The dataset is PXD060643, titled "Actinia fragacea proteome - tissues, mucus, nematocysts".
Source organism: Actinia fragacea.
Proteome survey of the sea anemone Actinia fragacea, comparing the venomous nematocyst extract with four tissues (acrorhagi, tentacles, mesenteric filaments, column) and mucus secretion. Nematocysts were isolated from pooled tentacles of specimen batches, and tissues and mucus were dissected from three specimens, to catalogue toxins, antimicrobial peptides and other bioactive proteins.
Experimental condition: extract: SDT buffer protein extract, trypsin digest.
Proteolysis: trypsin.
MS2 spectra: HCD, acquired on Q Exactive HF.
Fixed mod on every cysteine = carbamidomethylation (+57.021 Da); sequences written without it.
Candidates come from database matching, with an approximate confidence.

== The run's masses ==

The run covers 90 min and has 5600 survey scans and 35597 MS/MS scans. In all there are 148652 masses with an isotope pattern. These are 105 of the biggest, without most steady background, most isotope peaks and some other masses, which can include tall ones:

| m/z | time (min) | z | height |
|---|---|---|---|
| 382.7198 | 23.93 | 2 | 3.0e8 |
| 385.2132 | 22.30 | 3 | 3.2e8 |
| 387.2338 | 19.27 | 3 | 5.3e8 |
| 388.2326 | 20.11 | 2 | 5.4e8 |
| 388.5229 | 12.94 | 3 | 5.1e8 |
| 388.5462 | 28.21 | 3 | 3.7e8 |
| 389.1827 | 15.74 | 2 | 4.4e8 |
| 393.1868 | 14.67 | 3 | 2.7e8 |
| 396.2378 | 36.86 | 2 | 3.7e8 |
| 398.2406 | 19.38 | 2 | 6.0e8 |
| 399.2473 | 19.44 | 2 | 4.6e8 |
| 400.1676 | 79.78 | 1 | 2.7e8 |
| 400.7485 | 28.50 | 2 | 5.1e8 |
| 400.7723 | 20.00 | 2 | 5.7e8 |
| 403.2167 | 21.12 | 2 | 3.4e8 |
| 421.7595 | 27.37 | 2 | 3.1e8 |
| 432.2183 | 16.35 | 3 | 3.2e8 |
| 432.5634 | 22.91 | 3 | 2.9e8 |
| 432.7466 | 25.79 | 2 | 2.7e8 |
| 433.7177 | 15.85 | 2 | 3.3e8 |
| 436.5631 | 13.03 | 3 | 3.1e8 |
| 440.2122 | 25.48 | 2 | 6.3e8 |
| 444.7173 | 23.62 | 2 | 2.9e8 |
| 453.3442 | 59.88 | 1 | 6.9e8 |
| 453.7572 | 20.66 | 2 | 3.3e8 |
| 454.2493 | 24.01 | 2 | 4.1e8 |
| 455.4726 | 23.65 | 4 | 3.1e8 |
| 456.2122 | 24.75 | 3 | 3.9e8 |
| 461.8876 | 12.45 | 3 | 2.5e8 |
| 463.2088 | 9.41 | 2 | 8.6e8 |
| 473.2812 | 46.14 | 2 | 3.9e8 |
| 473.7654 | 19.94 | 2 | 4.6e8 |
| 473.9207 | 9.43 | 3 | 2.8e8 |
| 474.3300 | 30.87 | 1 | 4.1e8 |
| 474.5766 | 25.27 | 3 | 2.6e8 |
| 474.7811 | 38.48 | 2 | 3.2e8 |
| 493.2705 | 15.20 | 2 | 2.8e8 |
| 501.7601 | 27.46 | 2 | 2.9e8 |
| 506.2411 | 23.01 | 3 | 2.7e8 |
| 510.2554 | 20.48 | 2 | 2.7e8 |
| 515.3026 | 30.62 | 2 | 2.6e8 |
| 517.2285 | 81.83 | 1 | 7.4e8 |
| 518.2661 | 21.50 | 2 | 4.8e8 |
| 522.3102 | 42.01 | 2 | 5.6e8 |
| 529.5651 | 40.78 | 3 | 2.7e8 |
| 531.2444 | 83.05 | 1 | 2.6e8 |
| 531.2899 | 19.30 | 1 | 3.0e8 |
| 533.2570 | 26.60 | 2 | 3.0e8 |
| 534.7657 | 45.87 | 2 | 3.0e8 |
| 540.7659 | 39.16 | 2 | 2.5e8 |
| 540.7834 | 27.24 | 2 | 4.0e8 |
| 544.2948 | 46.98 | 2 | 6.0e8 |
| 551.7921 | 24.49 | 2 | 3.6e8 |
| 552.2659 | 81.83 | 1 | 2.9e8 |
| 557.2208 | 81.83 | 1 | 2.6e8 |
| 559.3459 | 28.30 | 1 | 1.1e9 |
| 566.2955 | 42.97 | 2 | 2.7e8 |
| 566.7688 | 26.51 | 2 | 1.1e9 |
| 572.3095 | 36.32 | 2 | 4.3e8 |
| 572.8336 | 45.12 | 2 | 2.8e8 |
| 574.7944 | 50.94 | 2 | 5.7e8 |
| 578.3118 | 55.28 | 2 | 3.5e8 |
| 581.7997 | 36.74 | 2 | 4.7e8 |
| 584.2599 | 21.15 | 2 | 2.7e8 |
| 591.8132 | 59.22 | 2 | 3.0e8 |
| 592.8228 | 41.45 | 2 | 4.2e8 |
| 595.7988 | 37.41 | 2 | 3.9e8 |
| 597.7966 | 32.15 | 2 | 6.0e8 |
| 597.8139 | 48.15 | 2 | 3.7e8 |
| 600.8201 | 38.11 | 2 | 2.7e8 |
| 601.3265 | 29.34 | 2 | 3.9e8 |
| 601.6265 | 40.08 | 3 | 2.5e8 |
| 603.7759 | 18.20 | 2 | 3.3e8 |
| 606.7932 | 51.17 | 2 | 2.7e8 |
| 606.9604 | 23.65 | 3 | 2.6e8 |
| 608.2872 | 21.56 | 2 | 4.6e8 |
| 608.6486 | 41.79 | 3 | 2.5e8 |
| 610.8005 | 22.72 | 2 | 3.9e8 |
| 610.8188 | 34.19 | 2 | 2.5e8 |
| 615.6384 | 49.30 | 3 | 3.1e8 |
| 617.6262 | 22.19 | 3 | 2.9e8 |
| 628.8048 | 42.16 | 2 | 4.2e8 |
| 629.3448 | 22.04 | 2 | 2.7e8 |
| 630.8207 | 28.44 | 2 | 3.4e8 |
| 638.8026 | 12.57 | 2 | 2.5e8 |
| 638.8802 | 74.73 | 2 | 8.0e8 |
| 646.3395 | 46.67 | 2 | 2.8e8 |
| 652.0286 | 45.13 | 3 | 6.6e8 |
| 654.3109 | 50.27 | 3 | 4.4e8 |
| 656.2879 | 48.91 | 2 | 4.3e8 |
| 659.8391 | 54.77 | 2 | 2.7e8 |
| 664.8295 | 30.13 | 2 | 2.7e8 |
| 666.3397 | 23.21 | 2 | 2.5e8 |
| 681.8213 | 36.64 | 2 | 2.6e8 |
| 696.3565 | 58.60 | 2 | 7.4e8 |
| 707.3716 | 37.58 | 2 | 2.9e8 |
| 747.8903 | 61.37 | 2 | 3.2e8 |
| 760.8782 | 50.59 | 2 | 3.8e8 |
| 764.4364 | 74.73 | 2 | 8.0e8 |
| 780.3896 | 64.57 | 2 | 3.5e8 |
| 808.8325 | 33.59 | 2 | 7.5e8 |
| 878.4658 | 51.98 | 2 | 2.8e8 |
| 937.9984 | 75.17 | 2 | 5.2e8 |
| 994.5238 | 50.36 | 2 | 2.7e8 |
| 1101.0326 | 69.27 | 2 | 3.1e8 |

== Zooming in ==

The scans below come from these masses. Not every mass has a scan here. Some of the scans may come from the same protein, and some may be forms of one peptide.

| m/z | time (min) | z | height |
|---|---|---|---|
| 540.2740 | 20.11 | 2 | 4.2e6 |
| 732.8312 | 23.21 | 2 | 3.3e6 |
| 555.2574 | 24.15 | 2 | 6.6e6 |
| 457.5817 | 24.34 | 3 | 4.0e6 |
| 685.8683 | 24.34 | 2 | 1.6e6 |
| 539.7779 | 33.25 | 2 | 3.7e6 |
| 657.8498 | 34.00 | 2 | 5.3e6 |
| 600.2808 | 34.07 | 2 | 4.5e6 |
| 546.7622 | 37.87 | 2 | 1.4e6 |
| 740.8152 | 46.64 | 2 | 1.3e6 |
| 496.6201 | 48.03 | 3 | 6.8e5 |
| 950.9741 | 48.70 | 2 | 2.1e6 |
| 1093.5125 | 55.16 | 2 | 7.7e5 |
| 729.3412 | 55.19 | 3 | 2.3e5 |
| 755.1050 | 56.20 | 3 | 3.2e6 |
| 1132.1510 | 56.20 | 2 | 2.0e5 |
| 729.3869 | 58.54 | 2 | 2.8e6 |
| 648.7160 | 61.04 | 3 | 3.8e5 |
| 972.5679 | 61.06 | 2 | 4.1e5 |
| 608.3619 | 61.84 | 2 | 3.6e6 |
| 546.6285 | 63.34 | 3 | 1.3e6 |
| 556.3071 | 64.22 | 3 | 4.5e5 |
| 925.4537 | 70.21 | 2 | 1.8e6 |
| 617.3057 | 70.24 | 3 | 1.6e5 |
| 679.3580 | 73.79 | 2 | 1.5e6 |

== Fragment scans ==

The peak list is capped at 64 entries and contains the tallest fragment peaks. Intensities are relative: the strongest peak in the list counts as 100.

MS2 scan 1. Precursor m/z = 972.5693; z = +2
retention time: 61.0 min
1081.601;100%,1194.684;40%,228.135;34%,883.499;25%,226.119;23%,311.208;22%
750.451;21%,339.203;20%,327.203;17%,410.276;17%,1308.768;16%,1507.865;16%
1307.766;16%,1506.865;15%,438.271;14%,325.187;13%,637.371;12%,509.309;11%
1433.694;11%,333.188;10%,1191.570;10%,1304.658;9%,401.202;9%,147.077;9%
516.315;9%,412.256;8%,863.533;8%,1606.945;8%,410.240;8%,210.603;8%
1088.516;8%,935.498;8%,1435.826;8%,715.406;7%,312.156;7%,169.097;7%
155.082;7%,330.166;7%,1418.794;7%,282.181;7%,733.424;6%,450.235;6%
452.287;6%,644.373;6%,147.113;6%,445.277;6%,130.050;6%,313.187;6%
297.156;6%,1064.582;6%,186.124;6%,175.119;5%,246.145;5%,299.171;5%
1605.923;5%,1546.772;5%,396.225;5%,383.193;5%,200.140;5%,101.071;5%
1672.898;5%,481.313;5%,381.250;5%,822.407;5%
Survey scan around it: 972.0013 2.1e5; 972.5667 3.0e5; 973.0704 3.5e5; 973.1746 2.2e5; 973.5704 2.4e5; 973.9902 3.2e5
Possible sequences:
* GPAIVAQIIPTPAAQAGQIK 99%
From: Catenin alpha-2-like (LOC116299831, A0A6P8IB19, Actinia tenebrosa)
Matched peaks: 101.071 = imm(Q) | 147.113 = y1+ | 155.082 = b2+ | 169.097 = internal PA | 226.119 = b3+ | 282.181 = internal PAI | 299.171 = internal VAQ | 311.208 = a4+ | 313.187 = internal AQI | 339.203 = b4+ | 381.250 = internal PAIV | 410.276 = a5+ | 412.256 = internal IVAQ | 438.271 = b5+ | 445.277 = y4+ | 452.287 = internal QIIP | 481.313 = a6+ | 509.309 = b6+ | 516.315 = y5+ | 637.371 = b7+ | 644.373 = y6+ | 715.406 = y7+ | 733.424 = b8-NH3+ | 750.451 = b8+ | 863.533 = b9+ | 883.499 = y9+ | 1064.582 = y11-NH3+ | 1081.601 = y11+ | 1194.684 = y12+ | 1307.766 = y13+ | 1308.768 = y13+ isotope | 1418.794 = y14-NH3+ | 1435.826 = y14+ | 1506.865 = y15+ | 1507.865 = y15+ isotope | 1605.923 = y16+

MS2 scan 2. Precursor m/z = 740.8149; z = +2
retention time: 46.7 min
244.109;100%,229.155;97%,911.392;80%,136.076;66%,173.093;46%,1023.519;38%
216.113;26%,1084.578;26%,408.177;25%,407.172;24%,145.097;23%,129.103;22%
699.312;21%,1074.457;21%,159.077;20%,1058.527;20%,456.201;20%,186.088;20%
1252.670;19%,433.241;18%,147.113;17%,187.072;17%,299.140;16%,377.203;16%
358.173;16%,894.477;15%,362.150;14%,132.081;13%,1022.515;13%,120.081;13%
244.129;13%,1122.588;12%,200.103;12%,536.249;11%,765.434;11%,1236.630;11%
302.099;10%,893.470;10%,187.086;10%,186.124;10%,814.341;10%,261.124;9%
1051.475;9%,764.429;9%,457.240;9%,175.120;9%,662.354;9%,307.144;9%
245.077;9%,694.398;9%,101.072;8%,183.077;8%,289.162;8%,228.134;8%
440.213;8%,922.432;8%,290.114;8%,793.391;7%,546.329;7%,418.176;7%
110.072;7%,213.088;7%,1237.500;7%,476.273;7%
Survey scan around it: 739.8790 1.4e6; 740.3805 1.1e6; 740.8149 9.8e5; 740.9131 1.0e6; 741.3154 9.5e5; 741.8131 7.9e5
Possible sequences:
* GWYYPDYTQCK 99%
From: Adhesion G protein-coupled receptor B2-like isoform X1 (LOC116303512, A0A6P8IPX3, Actinia tenebrosa)
Matched peaks: 101.072 = imm(Q) | 129.103 = y1-H2O+ | 136.076 = imm(Y) | 147.113 = y1+ | 216.113 = a2+ | 244.109 = b2+ | 290.114 = y2-NH3+ | 307.144 = y2+ | 407.172 = b3+ | 418.176 = y3-NH3+ | 456.201 = y7++ | 536.249 = y4+ | 699.312 = y5+ | 814.341 = y6+ | 911.392 = y7+ | 1074.457 = y8+
Probable second peptide in the scan: TAANVEEAFINTAK, charge 2, m/z 739.88; its peaks: 173.093 = b2+ | 244.129 = b3+ | 358.173 = b4+ | 433.241 = y4+ | 457.240 = b5+ | 546.329 = y5+ | 764.429 = y7+ | 893.470 = y8+ | 1022.515 = y9+

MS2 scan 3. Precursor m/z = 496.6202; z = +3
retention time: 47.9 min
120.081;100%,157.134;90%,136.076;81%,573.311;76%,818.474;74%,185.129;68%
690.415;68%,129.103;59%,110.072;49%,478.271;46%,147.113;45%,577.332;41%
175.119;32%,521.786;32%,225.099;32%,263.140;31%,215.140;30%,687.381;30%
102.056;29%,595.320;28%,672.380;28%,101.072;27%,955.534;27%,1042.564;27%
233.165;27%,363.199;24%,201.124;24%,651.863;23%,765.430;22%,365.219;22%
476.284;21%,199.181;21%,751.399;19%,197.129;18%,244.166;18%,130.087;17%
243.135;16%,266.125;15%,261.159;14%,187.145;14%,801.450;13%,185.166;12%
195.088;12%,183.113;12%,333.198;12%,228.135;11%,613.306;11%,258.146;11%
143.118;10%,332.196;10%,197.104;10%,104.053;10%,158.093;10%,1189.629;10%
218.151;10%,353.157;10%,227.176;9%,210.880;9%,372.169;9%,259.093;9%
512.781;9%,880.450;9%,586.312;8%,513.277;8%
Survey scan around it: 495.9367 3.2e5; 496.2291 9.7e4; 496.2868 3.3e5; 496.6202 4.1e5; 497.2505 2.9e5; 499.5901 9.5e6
Possible sequences:
* IALFSHQLTITSR isolated at M+1 99%
From: Catenin alpha-2-like (LOC116299831, A0A6P8IB19, Actinia tenebrosa)
Matched peaks: 101.072 = imm(Q) | 110.072 = imm(H) | 120.081 = imm(F) | 157.134 = a2+ | 158.093 = y1-NH3+ | 175.119 = y1+ | 185.129 = b2+ | 187.145 = internal LT-CO | 197.104 = internal SH-CO | 197.129 = internal LT-H2O | 215.140 = internal LT | 225.099 = internal SH | 233.165 = internal LF-CO | 261.159 = internal LF | 266.125 = internal HQ | 332.196 = internal ALF | 353.157 = internal SHQ | 363.199 = y3+ | 372.169 = internal FSH | 476.284 = y4+ | 478.271 = y8++ | 512.781 = y9-H2O++ | 513.277 = y9-NH3++ | 521.786 = y9++ | 577.332 = y5+ | 586.312 = y10-H2O++ | 595.320 = y10++ | 651.863 = y11++ | 687.381 = y12++ | 690.415 = y6+ | 801.450 = y7-NH3+ | 818.474 = y7+ | 955.534 = y8+ | 1042.564 = y9+ | 1189.629 = y10+

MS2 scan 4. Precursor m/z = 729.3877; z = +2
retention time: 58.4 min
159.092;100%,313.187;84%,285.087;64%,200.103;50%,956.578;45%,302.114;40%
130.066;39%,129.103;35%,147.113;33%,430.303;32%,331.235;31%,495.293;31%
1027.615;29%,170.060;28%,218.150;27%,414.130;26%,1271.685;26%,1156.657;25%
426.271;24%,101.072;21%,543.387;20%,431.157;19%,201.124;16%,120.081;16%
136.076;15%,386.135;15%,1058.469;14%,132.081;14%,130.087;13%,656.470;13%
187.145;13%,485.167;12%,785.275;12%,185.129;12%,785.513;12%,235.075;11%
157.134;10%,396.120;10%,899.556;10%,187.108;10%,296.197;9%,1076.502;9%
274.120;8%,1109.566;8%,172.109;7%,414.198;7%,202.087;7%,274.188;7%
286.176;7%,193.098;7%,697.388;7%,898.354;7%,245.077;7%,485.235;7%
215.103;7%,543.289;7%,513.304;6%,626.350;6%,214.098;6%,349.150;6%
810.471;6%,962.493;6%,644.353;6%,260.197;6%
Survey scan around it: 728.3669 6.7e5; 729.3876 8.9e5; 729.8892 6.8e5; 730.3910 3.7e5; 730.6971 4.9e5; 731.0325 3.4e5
Possible sequences:
* WDEAGNEIIVLAK 99%
From: Catenin alpha-2-like (LOC116299831, A0A6P8IB19, Actinia tenebrosa)
Matched peaks: 129.103 = y1-H2O+ | 130.087 = y1-NH3+ | 147.113 = y1+ | 157.134 = internal LA-CO | 159.092 = imm(W) | 185.129 = internal LA | 201.124 = y2-NH3+ | 218.150 = y2+ | 245.077 = internal DE | 274.120 = a2+ | 302.114 = b2+ | 331.235 = y3+ | 414.198 = internal GNEI | 430.303 = y4+ | 431.157 = b3+ | 543.387 = y5+ | 656.470 = y6+ | 785.275 = b7-NH3+ | 785.513 = y7+ | 898.354 = b8-NH3+ | 899.556 = y8+ | 956.578 = y9+ | 1027.615 = y10+ | 1156.657 = y11+ | 1271.685 = y12+

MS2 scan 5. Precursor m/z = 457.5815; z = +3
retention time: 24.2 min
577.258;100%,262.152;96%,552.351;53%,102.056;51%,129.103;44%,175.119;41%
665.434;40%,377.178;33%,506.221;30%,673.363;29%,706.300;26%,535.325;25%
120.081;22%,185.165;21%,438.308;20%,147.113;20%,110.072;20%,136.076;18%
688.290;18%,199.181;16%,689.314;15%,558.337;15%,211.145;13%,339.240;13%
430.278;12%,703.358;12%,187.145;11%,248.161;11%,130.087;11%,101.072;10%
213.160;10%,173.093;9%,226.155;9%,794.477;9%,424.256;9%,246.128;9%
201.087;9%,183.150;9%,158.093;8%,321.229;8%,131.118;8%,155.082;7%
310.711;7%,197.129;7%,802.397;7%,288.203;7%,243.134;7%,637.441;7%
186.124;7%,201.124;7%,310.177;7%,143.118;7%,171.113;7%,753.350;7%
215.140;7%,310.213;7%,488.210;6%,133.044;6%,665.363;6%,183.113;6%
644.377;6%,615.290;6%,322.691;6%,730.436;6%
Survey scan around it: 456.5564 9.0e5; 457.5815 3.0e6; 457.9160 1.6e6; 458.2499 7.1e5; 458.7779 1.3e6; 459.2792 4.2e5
Possible sequences:
* KPLVNLEAEDSR 99%
From: Catenin alpha-2-like (LOC116299831, A0A6P8IB19, Actinia tenebrosa)
Matched peaks: 102.056 = imm(E) | 158.093 = y1-NH3+ | 173.093 = internal EA-CO | 175.119 = y1+ | 185.165 = internal LV-CO | 201.087 = internal EA | 211.145 = b4-NH3++ | 213.160 = internal LV | 215.140 = internal LE-CO | 226.155 = b2+ | 243.134 = internal LE | 262.152 = y2+ | 310.213 = internal PLV | 321.229 = b3-H2O+ | 339.240 = b3+ | 377.178 = y3+ | 424.256 = b8-H2O++ | 438.308 = b4+ | 488.210 = y4-H2O+ | 506.221 = y4+ | 535.325 = b5-NH3+ | 552.351 = b5+ | 577.258 = y5+ | 637.441 = a6+ | 665.434 = b6+ | 688.290 = y6-H2O+ | 706.300 = y6+ | 794.477 = b7+

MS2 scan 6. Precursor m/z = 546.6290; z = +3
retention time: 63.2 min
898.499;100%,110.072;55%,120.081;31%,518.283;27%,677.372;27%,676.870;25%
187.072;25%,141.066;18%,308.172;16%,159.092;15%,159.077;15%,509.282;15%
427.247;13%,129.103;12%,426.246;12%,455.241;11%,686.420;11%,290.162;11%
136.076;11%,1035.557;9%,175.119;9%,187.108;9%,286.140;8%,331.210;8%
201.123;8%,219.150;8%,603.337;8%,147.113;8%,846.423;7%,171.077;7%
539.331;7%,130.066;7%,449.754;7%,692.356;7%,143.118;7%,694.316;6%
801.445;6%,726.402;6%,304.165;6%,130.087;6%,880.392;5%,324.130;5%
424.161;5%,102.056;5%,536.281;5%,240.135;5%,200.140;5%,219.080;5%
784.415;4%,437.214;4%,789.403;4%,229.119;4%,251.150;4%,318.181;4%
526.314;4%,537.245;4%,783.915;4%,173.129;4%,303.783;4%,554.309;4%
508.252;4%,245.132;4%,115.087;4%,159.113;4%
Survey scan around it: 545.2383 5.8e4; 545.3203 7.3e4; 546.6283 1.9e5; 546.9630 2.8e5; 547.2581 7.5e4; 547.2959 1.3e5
Possible sequences:
* ADVFGIHPDELIVGR 99%
From: Uncharacterized protein LOC116307851 (LOC116307851, A0A6P8J899, Actinia tenebrosa)
Matched peaks: 102.056 = imm(E) | 110.072 = imm(H) | 120.081 = imm(F) | 159.077 = a2+ | 175.119 = y1+ | 187.072 = b2+ | 251.150 = internal IH | 286.140 = b3+ | 304.165 = internal VFG | 308.172 = internal GIH | 318.181 = internal FGI | 331.210 = y3+ | 449.754 = y8++ | 455.241 = internal FGIH | 509.282 = y9-H2O++ | 518.283 = y9++ | 603.337 = y11++ | 676.870 = y12++ | 677.372 = y12++ isotope | 686.420 = y6+ | 726.402 = y13++ | 783.915 = y14++ | 784.415 = y7-NH3+ | 801.445 = y7+ | 898.499 = y8+ | 1035.557 = y9+

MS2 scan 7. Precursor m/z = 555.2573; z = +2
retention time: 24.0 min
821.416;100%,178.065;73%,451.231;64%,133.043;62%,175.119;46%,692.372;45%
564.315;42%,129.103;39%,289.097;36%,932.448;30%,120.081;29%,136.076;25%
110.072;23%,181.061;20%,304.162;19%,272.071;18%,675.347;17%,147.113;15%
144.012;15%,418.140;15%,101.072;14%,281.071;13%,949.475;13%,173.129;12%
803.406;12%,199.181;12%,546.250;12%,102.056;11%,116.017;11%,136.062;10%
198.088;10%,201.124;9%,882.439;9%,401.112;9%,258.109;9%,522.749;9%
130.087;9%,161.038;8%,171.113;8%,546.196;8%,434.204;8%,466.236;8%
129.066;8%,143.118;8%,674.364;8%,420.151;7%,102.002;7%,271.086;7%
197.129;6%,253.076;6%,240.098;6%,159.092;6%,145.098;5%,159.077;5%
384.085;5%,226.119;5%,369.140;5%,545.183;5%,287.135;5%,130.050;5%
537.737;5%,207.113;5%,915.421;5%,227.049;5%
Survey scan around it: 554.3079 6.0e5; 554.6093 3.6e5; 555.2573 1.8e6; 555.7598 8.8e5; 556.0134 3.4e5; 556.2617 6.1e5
Possible sequences: unidentified

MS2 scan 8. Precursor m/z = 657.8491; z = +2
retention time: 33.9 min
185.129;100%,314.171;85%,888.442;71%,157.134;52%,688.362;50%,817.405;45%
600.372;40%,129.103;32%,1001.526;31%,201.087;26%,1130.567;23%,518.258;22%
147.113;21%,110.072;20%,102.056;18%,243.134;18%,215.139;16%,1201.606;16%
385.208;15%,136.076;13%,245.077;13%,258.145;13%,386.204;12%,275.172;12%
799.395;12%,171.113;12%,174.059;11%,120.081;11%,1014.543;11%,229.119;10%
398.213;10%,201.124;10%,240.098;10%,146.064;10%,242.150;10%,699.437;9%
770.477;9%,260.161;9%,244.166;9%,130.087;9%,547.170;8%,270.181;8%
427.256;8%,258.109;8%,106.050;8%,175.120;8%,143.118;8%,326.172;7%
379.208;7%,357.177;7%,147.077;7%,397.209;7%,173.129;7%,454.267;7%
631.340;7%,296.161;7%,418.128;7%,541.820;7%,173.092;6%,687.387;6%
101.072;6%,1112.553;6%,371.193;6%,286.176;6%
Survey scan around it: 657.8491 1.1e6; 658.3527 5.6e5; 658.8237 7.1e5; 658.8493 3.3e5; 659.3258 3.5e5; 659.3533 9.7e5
Possible sequences:
* IAELAEGLNEQK 99%
From: Catenin alpha-2-like (LOC116299831, A0A6P8IB19, Actinia tenebrosa)
Matched peaks: 101.072 = imm(Q) | 102.056 = imm(E) | 129.103 = y1-H2O+ | 130.087 = y1-NH3+ | 143.118 = internal GL-CO | 147.113 = y1+ | 157.134 = a2+ | 171.113 = internal GL | 173.092 = internal AE-CO | 185.129 = b2+ | 201.087 = internal AE | 215.139 = internal EL-CO | 240.098 = internal EQ-H2O | 243.134 = internal EL | 258.109 = internal EQ | 258.145 = y2-NH3+ | 275.172 = y2+ | 286.176 = a3+ | 296.161 = b3-H2O+ | 314.171 = b3+ | 357.177 = internal LNE | 371.193 = internal LAEG | 385.208 = internal AELA | 386.204 = y3-H2O+ | 427.256 = b4+ | 518.258 = y4+ | 631.340 = y5+ | 688.362 = y6+ | 799.395 = y7-H2O+ | 817.405 = y7+ | 888.442 = y8+ | 1001.526 = y9+ | 1112.553 = y10-H2O+ | 1130.567 = y10+ | 1201.606 = y11+

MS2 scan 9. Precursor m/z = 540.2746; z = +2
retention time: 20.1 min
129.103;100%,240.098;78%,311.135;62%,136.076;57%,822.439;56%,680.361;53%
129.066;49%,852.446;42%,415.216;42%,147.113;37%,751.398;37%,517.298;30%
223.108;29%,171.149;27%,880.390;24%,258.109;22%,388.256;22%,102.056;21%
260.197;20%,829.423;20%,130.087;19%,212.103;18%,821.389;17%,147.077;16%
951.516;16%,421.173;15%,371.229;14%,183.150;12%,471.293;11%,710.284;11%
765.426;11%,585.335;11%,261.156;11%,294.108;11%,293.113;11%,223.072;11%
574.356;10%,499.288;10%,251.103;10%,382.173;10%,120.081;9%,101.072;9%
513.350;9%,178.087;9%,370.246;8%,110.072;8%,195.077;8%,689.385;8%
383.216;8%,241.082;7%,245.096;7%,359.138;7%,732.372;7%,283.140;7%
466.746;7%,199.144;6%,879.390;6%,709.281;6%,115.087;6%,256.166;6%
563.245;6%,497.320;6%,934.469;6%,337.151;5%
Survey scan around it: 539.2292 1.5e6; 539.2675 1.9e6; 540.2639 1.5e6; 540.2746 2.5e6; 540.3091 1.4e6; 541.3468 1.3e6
Possible sequences:
* EQAAYEQLK 99%
From: Catenin alpha-2-like (LOC116299831, A0A6P8IB19, Actinia tenebrosa)
Matched peaks: 101.072 = imm(Q) | 102.056 = a1+ | 129.103 = y1-H2O+ | 130.087 = y1-NH3+ | 136.076 = imm(Y) | 147.113 = y1+ | 240.098 = b2-H2O+ | 241.082 = b2-NH3+ | 258.109 = b2+ | 260.197 = y2+ | 293.113 = internal YE | 311.135 = b3-H2O+ | 370.246 = y3-H2O+ | 371.229 = y3-NH3+ | 382.173 = b4-H2O+ | 388.256 = y3+ | 421.173 = internal YEQ | 466.746 = y8-H2O++ | 499.288 = y4-H2O+ | 517.298 = y4+ | 563.245 = b5+ | 680.361 = y5+ | 751.398 = y6+ | 822.439 = y7+

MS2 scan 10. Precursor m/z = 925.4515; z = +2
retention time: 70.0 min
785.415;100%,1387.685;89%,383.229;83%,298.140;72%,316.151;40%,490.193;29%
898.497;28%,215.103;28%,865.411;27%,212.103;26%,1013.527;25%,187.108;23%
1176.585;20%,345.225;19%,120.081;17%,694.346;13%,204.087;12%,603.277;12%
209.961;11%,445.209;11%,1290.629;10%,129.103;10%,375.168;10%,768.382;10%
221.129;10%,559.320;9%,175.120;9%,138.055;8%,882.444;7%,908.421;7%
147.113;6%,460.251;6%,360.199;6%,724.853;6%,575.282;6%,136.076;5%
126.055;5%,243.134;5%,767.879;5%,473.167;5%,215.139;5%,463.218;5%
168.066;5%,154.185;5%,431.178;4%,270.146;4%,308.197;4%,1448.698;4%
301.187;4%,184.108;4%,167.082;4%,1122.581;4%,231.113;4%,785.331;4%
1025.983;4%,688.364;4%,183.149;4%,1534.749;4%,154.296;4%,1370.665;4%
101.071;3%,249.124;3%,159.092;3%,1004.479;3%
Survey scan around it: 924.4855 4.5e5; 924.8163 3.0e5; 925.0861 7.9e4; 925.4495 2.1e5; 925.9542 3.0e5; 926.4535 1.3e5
Possible sequences:
* DVTFPNYDIPEVDAVR 99%
From: Adhesion G protein-coupled receptor B2-like isoform X1 (LOC116303512, A0A6P8IPX3, Actinia tenebrosa)
Matched peaks: 120.081 = imm(F) | 136.076 = imm(Y) | 175.120 = y1+ | 184.108 = internal PN-CO | 187.108 = a2+ | 212.103 = internal PN | 215.103 = b2+ | 221.129 = internal TF-CO | 231.113 = internal TF-H2O | 249.124 = internal TF | 298.140 = b3-H2O+ | 316.151 = b3+ | 345.225 = y3+ | 375.168 = internal PNY | 445.209 = b4-H2O+ | 460.251 = y4+ | 463.218 = b4+ | 490.193 = internal PNYD | 559.320 = y5+ | 603.277 = internal PNYDI | 688.364 = y6+ | 694.346 = y12++ | 767.879 = y13++ | 768.382 = y7-NH3+ | 785.415 = y7+ | 898.497 = y8+ | 1013.527 = y9+ | 1176.585 = y10+ | 1290.629 = y11+ | 1370.665 = y12-NH3+ | 1387.685 = y12+ | 1534.749 = y13+

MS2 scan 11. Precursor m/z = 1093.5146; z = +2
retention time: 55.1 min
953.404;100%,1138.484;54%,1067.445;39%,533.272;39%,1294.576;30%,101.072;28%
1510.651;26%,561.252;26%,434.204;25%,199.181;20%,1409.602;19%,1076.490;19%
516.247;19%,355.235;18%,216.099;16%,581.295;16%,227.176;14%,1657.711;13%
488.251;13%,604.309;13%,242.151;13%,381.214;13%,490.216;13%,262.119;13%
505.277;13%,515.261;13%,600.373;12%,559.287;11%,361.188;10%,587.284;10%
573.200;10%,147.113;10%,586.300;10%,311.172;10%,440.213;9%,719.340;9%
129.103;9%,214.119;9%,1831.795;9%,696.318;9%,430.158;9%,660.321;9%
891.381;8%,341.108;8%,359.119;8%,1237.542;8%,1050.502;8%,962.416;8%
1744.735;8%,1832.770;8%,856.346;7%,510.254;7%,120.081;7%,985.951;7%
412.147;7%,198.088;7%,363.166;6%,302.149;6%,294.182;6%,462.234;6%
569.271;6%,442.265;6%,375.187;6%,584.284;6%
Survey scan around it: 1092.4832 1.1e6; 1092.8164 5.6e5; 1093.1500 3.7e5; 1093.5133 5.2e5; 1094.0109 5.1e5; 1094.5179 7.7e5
Possible sequences:
* ILQSSFTDGVANPCDAESFK 99%
From: Uncharacterized protein LOC116307851 (LOC116307851, A0A6P8J899, Actinia tenebrosa)
Matched peaks: 101.072 = imm(Q) | 120.081 = imm(F) | 129.103 = y1-H2O+ | 147.113 = y1+ | 198.088 = internal QS-H2O | 199.181 = a2+ | 216.099 = internal QS | 227.176 = b2+ | 242.151 = internal LQ | 294.182 = y2+ | 355.235 = b3+ | 381.214 = y3+ | 442.265 = b4+ | 510.254 = y4+ | 573.200 = internal PCDAE | 581.295 = y5+ | 696.318 = y6+ | 856.346 = y7+ | 953.404 = y8+ | 1067.445 = y9+ | 1138.484 = y10+ | 1237.542 = y11+ | 1294.576 = y12+ | 1409.602 = y13+ | 1510.651 = y14+ | 1657.711 = y15+ | 1744.735 = y16+ | 1831.795 = y17+

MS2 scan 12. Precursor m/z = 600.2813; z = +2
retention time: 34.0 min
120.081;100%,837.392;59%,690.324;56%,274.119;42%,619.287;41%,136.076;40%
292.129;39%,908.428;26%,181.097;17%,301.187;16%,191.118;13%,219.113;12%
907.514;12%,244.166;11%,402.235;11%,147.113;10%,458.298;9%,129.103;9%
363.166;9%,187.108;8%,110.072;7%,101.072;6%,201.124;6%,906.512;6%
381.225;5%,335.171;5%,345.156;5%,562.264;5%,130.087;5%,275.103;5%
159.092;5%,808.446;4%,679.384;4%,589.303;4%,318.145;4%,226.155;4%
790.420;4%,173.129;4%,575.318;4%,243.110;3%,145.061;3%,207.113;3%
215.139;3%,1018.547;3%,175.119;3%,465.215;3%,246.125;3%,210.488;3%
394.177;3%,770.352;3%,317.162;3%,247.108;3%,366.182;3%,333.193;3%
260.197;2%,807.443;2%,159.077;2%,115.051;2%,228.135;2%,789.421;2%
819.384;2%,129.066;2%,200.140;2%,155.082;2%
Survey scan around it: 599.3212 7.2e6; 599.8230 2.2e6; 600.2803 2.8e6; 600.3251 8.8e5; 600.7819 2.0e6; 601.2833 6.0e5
Possible sequences:
* GSFAFAGCTGPK 99%
From: Catenin alpha-2-like (LOC116299831, A0A6P8IB19, Actinia tenebrosa)
Matched peaks: 101.072 = internal AG-CO | 120.081 = imm(F) | 129.066 = internal AG | 129.103 = y1-H2O+ | 130.087 = y1-NH3+ | 145.061 = b2+ | 147.113 = y1+ | 155.082 = internal GP | 159.077 = internal TG | 191.118 = internal FA-CO | 219.113 = internal FA | 226.155 = y2-H2O+ | 244.166 = y2+ | 274.119 = b3-H2O+ | 292.129 = b3+ | 301.187 = y3+ | 335.171 = a4+ | 345.156 = b4-H2O+ | 363.166 = b4+ | 366.182 = internal FAF | 402.235 = y4+ | 562.264 = y5+ | 619.287 = y6+ | 690.324 = y7+ | 819.384 = y8-H2O+ | 837.392 = y8+ | 908.428 = y9+

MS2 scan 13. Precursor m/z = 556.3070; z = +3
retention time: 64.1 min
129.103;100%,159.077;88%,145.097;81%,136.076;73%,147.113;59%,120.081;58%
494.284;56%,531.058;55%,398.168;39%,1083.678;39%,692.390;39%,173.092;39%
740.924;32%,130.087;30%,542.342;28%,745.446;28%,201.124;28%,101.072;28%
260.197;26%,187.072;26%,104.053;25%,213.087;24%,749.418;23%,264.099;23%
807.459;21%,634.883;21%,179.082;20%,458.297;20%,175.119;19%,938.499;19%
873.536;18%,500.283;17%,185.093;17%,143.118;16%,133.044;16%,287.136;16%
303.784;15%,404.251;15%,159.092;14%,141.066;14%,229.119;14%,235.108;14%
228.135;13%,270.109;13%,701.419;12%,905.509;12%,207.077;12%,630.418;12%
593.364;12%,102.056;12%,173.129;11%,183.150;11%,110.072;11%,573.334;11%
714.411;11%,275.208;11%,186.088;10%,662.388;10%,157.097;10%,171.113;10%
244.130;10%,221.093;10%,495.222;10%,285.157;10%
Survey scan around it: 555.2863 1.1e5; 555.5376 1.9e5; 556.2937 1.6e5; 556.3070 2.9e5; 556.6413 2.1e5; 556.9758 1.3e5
Possible sequences:
* DAPDGQPLKDLISGLK 99%
From: Uncharacterized protein LOC116307851 (LOC116307851, A0A6P8J899, Actinia tenebrosa)
Matched peaks: 101.072 = imm(Q) | 129.103 = y1-H2O+ | 130.087 = y1-NH3+ | 147.113 = y1+ | 159.077 = a2+ | 187.072 = b2+ | 260.197 = y2+ | 270.109 = internal PDG | 398.168 = internal PDGQ | 404.251 = y4+ | 494.284 = y14+++ | 495.222 = internal PDGQP | 542.342 = y10++ | 630.418 = y6+ | 634.883 = y12++ | 692.390 = y13++ | 740.924 = y14++ | 745.446 = y7+ | 873.536 = y8+ | 1083.678 = y10+

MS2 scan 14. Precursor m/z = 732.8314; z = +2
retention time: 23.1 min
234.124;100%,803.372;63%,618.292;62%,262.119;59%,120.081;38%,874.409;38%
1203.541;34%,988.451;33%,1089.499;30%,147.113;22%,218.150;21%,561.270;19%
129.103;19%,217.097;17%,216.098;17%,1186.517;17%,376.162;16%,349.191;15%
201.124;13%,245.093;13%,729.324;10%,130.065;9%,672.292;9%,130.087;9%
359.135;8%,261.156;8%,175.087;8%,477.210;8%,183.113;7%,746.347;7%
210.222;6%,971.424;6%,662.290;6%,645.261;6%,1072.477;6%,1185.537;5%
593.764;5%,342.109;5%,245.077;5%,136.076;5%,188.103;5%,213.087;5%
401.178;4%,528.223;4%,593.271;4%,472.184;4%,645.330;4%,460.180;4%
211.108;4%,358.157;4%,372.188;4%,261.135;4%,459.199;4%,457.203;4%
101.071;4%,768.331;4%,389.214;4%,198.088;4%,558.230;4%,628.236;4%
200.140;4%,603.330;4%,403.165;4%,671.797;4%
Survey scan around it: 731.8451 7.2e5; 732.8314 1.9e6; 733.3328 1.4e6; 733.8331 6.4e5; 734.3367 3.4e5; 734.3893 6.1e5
Possible sequences:
* NFNTNAGQGPDMAK 99%
From: Catenin alpha-2-like (LOC116299831, A0A6P8IB19, Actinia tenebrosa)
Matched peaks: 101.071 = imm(Q) | 120.081 = imm(F) | 129.103 = y1-H2O+ | 130.087 = y1-NH3+ | 147.113 = y1+ | 188.103 = internal NT-CO | 198.088 = internal NT-H2O | 200.140 = y2-H2O+ | 201.124 = y2-NH3+ | 213.087 = internal PD | 216.098 = internal NT | 218.150 = y2+ | 234.124 = a2+ | 245.093 = b2-NH3+ | 262.119 = b2+ | 349.191 = y3+ | 359.135 = b3-NH3+ | 376.162 = b3+ | 401.178 = internal NTNA | 459.199 = b4-H2O+ | 460.180 = b4-NH3+ | 477.210 = b4+ | 561.270 = y5+ | 593.271 = y12-H2O++ | 593.764 = y12-NH3++ | 618.292 = y6+ | 645.261 = b6-NH3+ | 662.290 = b6+ | 729.324 = y7-NH3+ | 746.347 = y7+ | 803.372 = y8+ | 874.409 = y9+ | 971.424 = y10-NH3+ | 988.451 = y10+ | 1072.477 = y11-NH3+ | 1089.499 = y11+ | 1185.537 = y12-H2O+ | 1186.517 = y12-NH3+ | 1203.541 = y12+

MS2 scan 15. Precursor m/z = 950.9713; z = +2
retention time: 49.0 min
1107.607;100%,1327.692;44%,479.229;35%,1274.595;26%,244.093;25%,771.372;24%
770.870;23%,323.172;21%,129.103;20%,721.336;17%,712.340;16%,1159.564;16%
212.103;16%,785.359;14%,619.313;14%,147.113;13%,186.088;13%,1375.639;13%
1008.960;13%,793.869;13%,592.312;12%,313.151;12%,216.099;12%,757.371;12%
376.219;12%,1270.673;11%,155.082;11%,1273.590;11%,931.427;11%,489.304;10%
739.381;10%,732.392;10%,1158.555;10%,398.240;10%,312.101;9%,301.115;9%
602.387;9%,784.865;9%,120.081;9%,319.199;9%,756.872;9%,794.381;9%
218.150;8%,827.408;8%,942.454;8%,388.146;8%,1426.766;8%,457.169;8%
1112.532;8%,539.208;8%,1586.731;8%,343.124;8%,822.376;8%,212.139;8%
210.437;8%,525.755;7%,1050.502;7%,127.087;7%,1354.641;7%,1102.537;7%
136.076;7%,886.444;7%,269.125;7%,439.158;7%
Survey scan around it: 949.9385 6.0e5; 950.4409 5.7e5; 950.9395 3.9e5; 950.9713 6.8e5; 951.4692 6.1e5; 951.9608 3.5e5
Possible sequences:
* NEGSSVGYPGSTYLLTQK 99%
From: Uncharacterized protein LOC116307851 (LOC116307851, A0A6P8J899, Actinia tenebrosa)
Matched peaks: 129.103 = y1-H2O+ | 136.076 = imm(Y) | 147.113 = y1+ | 216.099 = a2+ | 244.093 = b2+ | 301.115 = b3+ | 376.219 = y3+ | 388.146 = b4+ | 457.169 = b5-H2O+ | 489.304 = y4+ | 602.387 = y5+ | 619.313 = internal PGSTYL | 942.454 = precursor-NH3++ | 1107.607 = y10+ | 1270.673 = y11+ | 1327.692 = y12+ | 1426.766 = y13+

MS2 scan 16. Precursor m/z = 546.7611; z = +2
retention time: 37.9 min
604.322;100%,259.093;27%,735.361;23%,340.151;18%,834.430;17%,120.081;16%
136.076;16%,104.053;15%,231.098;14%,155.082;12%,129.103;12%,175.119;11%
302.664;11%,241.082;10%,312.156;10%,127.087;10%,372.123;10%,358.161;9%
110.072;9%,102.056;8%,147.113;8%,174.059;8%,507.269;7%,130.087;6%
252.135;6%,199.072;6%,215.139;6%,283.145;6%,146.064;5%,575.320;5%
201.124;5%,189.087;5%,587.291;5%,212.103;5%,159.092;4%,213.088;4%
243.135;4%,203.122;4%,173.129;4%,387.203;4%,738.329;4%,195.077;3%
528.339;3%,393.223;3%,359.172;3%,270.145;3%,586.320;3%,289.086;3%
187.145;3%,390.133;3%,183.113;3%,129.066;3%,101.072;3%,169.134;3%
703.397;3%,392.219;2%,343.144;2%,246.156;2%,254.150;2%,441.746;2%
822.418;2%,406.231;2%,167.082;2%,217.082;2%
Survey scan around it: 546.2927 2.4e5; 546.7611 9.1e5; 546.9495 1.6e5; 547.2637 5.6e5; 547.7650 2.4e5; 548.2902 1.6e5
Possible sequences:
* EEVMPNFAR 99%
From: Catenin alpha-2-like (LOC116299831, A0A6P8IB19, Actinia tenebrosa)
Matched peaks: 102.056 = a1+ | 104.053 = imm(M) | 120.081 = imm(F) | 175.119 = y1+ | 212.103 = internal PN | 231.098 = a2+ | 241.082 = b2-H2O+ | 246.156 = y2+ | 259.093 = b2+ | 302.664 = y5++ | 340.151 = b3-H2O+ | 343.144 = internal MPN | 358.161 = b3+ | 359.172 = internal PNF | 393.223 = y3+ | 507.269 = y4+ | 587.291 = y5-NH3+ | 604.322 = y5+ | 735.361 = y6+ | 834.430 = y7+

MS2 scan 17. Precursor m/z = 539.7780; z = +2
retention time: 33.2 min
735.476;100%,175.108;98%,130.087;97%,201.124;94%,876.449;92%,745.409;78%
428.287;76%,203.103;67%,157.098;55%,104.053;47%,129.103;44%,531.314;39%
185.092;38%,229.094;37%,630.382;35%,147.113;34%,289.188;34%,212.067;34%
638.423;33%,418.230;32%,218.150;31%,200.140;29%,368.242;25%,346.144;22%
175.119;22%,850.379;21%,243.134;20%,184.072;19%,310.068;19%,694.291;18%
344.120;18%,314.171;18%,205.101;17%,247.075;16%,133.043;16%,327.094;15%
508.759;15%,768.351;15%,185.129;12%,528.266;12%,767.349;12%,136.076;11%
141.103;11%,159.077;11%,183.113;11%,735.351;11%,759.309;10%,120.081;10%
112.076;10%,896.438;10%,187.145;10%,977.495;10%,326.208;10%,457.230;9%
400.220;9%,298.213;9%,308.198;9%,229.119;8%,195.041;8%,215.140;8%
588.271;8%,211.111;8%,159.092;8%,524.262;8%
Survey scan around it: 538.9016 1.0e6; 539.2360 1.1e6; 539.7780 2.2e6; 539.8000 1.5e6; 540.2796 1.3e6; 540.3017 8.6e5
Possible sequences:
* TTMDVIEAAK 99%
From: Catenin alpha-2-like (LOC116299831, A0A6P8IB19, Actinia tenebrosa)
Matched peaks: 104.053 = imm(M) | 129.103 = y1-H2O+ | 130.087 = y1-NH3+ | 147.113 = y1+ | 175.108 = a2+ | 185.092 = b2-H2O+ | 200.140 = y2-H2O+ | 201.124 = y2-NH3+ | 203.103 = b2+ | 215.140 = internal IE-CO | 218.150 = y2+ | 243.134 = internal IE | 247.075 = internal MD | 289.188 = y3+ | 314.171 = internal IEA | 346.144 = internal MDV | 400.220 = y4-H2O+ | 418.230 = y4+ | 457.230 = internal DVIE | 531.314 = y5+ | 630.382 = y6+ | 745.409 = y7+ | 876.449 = y8+ | 977.495 = y9+

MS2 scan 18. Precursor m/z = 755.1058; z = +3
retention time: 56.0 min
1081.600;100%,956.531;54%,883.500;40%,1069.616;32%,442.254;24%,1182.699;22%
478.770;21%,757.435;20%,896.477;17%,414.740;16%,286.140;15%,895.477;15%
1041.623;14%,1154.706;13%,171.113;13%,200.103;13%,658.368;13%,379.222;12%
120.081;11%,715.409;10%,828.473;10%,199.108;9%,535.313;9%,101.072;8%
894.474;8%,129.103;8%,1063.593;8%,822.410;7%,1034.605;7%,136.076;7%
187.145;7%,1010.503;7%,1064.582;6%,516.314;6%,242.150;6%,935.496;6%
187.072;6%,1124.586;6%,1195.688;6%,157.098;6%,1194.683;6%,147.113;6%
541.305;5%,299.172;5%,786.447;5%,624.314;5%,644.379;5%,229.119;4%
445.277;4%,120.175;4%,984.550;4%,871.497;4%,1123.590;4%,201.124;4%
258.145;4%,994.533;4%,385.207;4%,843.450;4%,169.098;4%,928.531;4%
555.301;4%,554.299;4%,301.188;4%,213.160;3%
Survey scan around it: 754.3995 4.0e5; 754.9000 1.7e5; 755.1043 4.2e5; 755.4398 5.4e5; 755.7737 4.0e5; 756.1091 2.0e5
Relative to scan 1, this peptide measures about 319.17 Da heavier. Shared peaks include that scan's y1+, y4+, y5+, y6+, y7+, y9+, y11+ and y12+. Moved by the same mass: that scan's b4+ to 658.368 (b6+ here), b5+ to 757.435 (b7+ here), b6+ to 828.473 (b8+ here), b7+ to 956.531 (b9+ here), b8+ to 1069.616 (b10+ here).
Possible sequences:
* YRGPAIVAQIIPTPAAQAGQIK 99%
From: Catenin alpha-2-like (LOC116299831, A0A6P8IB19, Actinia tenebrosa)
Matched peaks: 101.072 = imm(Q) | 129.103 = y1-H2O+ | 136.076 = imm(Y) | 147.113 = y1+ | 169.098 = internal PA | 171.113 = internal VA | 199.108 = internal PT | 200.103 = internal AQ | 213.160 = internal IV | 242.150 = internal QI | 299.172 = internal VAQ | 379.222 = b7++ | 414.740 = b8++ | 442.254 = y9++ | 445.277 = y4+ | 478.770 = b9++ | 516.314 = y5+ | 535.313 = b10++ | 541.305 = y11++ | 644.379 = y6+ | 658.368 = b6+ | 715.409 = y7+ | 757.435 = b7+ | 786.447 = y8+ | 828.473 = b8+ | 883.500 = y9+ | 928.531 = a9+ | 956.531 = b9+ | 984.550 = y10+ | 1041.623 = y21-H2O++ | 1063.593 = y11-H2O+ | 1064.582 = y11-NH3+ | 1069.616 = b10+ | 1081.600 = y11+ | 1154.706 = a11+ | 1182.699 = b11+ | 1194.683 = y12+ | 1195.688 = y12+ isotope

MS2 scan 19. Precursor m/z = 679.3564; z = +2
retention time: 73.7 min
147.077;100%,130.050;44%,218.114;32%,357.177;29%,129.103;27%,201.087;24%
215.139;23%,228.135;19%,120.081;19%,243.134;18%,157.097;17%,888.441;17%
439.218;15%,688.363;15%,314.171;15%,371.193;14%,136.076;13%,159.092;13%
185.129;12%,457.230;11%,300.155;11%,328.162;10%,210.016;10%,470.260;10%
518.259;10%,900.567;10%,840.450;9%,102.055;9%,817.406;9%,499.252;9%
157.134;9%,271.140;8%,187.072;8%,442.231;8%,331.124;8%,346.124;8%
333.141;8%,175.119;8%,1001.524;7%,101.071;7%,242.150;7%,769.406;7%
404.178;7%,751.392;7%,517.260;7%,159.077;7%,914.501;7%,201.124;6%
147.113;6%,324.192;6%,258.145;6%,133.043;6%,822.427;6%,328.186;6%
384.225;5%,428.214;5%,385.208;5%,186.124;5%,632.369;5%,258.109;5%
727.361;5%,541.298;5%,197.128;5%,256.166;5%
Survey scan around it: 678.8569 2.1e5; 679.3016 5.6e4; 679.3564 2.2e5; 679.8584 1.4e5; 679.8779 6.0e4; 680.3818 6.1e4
Against scan 8, the neutral mass is about 43.01 Da heavier. Recurring here: that scan's y1+, y4+, y6+, y7+, y8+ and y9+. Moved by the same mass: scan 8's b3+ to 357.177, b4+ to 470.260.
Possible sequences:
* [+43.0058]-IAELAEGLNEQK 90%
From: Catenin alpha-2-like (LOC116299831, A0A6P8IB19, Actinia tenebrosa)
Matched peaks: 101.071 = imm(Q) | 102.055 = imm(E) | 129.103 = a1+ | 147.113 = y1+ | 157.097 = b1+ | 228.135 = b2+ | 258.109 = internal AEG | 258.145 = y2-NH3+ | 300.155 = internal EGL | 314.171 = internal AEL | 357.177 = b3+ | 371.193 = internal LAEG | 385.208 = internal AELA | 470.260 = b4+ | 518.259 = y4+ | 541.298 = b5+ | 688.363 = y6+ | 727.361 = b7+ | 817.406 = y7+ | 840.450 = b8+ | 888.441 = y8+ | 1001.524 = y9+

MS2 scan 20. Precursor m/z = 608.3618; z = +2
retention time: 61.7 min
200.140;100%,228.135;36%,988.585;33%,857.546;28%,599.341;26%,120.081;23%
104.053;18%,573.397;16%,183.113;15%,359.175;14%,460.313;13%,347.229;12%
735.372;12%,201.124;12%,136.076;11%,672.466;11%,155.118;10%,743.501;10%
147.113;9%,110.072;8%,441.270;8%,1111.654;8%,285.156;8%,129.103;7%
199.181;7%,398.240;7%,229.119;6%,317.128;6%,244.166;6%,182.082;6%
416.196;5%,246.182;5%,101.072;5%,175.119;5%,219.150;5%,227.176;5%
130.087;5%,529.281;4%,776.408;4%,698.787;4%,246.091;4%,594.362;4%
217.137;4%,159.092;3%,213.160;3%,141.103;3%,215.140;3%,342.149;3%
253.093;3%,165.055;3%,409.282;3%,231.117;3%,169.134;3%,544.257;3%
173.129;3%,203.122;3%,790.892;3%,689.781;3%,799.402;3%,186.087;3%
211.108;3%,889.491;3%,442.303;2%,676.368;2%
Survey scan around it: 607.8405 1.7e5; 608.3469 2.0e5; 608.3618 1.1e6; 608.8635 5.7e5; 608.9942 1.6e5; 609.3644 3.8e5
Possible sequences:
* NLMNAVILTVK 99%
From: Catenin alpha-2-like (LOC116299831, A0A6P8IB19, Actinia tenebrosa)
Matched peaks: 104.053 = imm(M) | 129.103 = y1-H2O+ | 130.087 = y1-NH3+ | 147.113 = y1+ | 173.129 = internal TV-CO | 183.113 = internal TV-H2O | 186.087 = internal NA | 199.181 = internal IL-CO | 200.140 = a2+ | 201.124 = internal TV | 211.108 = b2-NH3+ | 213.160 = internal VI | 215.140 = internal LT | 227.176 = internal IL | 228.135 = b2+ | 246.091 = internal MN | 246.182 = y2+ | 285.156 = internal NAV | 317.128 = internal MNA | 342.149 = b3-NH3+ | 347.229 = y3+ | 359.175 = b3+ | 398.240 = internal NAVI | 416.196 = internal MNAV | 442.303 = y4-H2O+ | 460.313 = y4+ | 544.257 = b5+ | 573.397 = y5+ | 672.466 = y6+ | 743.501 = y7+ | 857.546 = y8+ | 988.585 = y9+

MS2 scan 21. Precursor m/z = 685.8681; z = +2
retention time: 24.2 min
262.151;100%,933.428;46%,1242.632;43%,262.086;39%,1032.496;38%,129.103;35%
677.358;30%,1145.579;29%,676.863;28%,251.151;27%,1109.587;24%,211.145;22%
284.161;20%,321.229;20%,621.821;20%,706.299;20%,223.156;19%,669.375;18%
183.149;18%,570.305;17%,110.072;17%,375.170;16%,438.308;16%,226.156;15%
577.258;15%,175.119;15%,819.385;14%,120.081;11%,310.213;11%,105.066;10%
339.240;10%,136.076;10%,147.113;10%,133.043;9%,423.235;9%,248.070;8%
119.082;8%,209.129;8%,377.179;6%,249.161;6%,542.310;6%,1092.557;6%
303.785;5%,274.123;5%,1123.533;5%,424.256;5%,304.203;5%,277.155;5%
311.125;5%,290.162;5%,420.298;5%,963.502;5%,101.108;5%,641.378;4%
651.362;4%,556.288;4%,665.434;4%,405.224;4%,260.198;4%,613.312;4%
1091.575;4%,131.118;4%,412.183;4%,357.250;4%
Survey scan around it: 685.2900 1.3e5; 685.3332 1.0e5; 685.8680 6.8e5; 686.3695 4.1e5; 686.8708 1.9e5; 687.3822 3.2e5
The same neutral mass as scan 5, in a different charge state and at about the same time. Recurring here: that scan's b3+, b4+, b6+, y1+, y2+, y3+, y5+ and y6+.
Possible sequences:
* KPLVNLEAEDSR 99%
From: Catenin alpha-2-like (LOC116299831, A0A6P8IB19, Actinia tenebrosa)
Matched peaks: 101.108 = a1+ | 175.119 = y1+ | 183.149 = internal PL-CO | 209.129 = b2-NH3+ | 211.145 = internal PL | 226.156 = b2+ | 262.151 = y2+ | 310.213 = internal PLV | 321.229 = b3-H2O+ | 339.240 = b3+ | 377.179 = y3+ | 420.298 = b4-H2O+ | 424.256 = b8-H2O++ | 438.308 = b4+ | 577.258 = y5+ | 613.312 = y11-NH3++ | 621.821 = y11++ | 665.434 = b6+ | 676.863 = precursor-H2O++ | 677.358 = precursor-NH3++ | 706.299 = y6+ | 819.385 = y7+ | 933.428 = y8+ | 1032.496 = y9+ | 1091.575 = b10-H2O+ | 1092.557 = b10-NH3+ | 1109.587 = b10+ | 1145.579 = y10+ | 1242.632 = y11+

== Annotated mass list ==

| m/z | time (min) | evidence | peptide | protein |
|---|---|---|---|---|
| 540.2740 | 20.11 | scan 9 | EQAAYEQLK | Catenin alpha-2-like (A0A6P8IB19) |
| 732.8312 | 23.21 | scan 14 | NFNTNAGQGPDMAK | Catenin alpha-2-like (A0A6P8IB19) |
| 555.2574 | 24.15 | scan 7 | not assigned | - |
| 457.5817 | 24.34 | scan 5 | KPLVNLEAEDSR | Catenin alpha-2-like (A0A6P8IB19) |
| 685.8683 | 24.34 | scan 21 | KPLVNLEAEDSR | Catenin alpha-2-like (A0A6P8IB19) |
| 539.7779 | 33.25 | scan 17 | TTMDVIEAAK | Catenin alpha-2-like (A0A6P8IB19) |
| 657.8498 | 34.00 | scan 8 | IAELAEGLNEQK | Catenin alpha-2-like (A0A6P8IB19) |
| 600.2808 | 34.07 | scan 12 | GSFAFAGCTGPK | Catenin alpha-2-like (A0A6P8IB19) |
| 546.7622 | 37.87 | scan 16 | EEVMPNFAR | Catenin alpha-2-like (A0A6P8IB19) |
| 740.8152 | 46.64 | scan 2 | GWYYPDYTQCK | Adhesion G protein-coupled receptor B2-like isoform X1 (A0A6P8IPX3) |
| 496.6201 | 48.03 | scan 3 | IALFSHQLTITSR isolated at M+1 | Catenin alpha-2-like (A0A6P8IB19) |
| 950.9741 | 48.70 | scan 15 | NEGSSVGYPGSTYLLTQK | Uncharacterized protein LOC116307851 (A0A6P8J899) |
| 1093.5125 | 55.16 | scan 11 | ILQSSFTDGVANPCDAESFK | Uncharacterized protein LOC116307851 (A0A6P8J899) |
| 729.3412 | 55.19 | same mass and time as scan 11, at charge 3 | ILQSSFTDGVANPCDAESFK | Uncharacterized protein LOC116307851 (A0A6P8J899) |
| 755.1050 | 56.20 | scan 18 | YRGPAIVAQIIPTPAAQAGQIK | Catenin alpha-2-like (A0A6P8IB19) |
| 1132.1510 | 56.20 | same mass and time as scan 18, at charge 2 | YRGPAIVAQIIPTPAAQAGQIK | Catenin alpha-2-like (A0A6P8IB19) |
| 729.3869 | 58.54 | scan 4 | WDEAGNEIIVLAK | Catenin alpha-2-like (A0A6P8IB19) |
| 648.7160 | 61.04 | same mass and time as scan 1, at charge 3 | GPAIVAQIIPTPAAQAGQIK | Catenin alpha-2-like (A0A6P8IB19) |
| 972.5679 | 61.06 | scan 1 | GPAIVAQIIPTPAAQAGQIK | Catenin alpha-2-like (A0A6P8IB19) |
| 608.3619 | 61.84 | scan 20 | NLMNAVILTVK | Catenin alpha-2-like (A0A6P8IB19) |
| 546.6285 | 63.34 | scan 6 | ADVFGIHPDELIVGR | Uncharacterized protein LOC116307851 (A0A6P8J899) |
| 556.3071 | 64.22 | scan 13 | DAPDGQPLKDLISGLK | Uncharacterized protein LOC116307851 (A0A6P8J899) |
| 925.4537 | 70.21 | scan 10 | DVTFPNYDIPEVDAVR | Adhesion G protein-coupled receptor B2-like isoform X1 (A0A6P8IPX3) |
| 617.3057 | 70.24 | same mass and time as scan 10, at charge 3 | DVTFPNYDIPEVDAVR | Adhesion G protein-coupled receptor B2-like isoform X1 (A0A6P8IPX3) |
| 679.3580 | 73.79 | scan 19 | [+43.0058]-IAELAEGLNEQK | Catenin alpha-2-like (A0A6P8IB19) |

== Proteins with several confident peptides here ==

- Scans 1, 3, 4, 5, 8, 9, 12, 14, 16, 17, 18, 19, 20 and 21: 12 peptides of Catenin alpha-2-like (LOC116299831, A0A6P8IB19, Actinia tenebrosa). These scans cover residues 588-596, 667-675, 730-743, 792-803, 816-837, 1048-1059, 1069-1081, 1102-1111, 1147-1159, 1188-1198 and 1227-1238 of its 1272 residues.
- Scans 2 and 10: 2 peptides of Adhesion G protein-coupled receptor B2-like isoform X1 (LOC116303512, A0A6P8IPX3, Actinia tenebrosa). These scans cover residues 606-616 and 771-786 of its 1620 residues.
- Scans 6, 11, 13 and 15: 4 peptides of Uncharacterized protein LOC116307851 (LOC116307851, A0A6P8J899, Actinia tenebrosa). These scans cover residues 156-175, 181-198, 465-479 and 1037-1052 of its 1224 residues.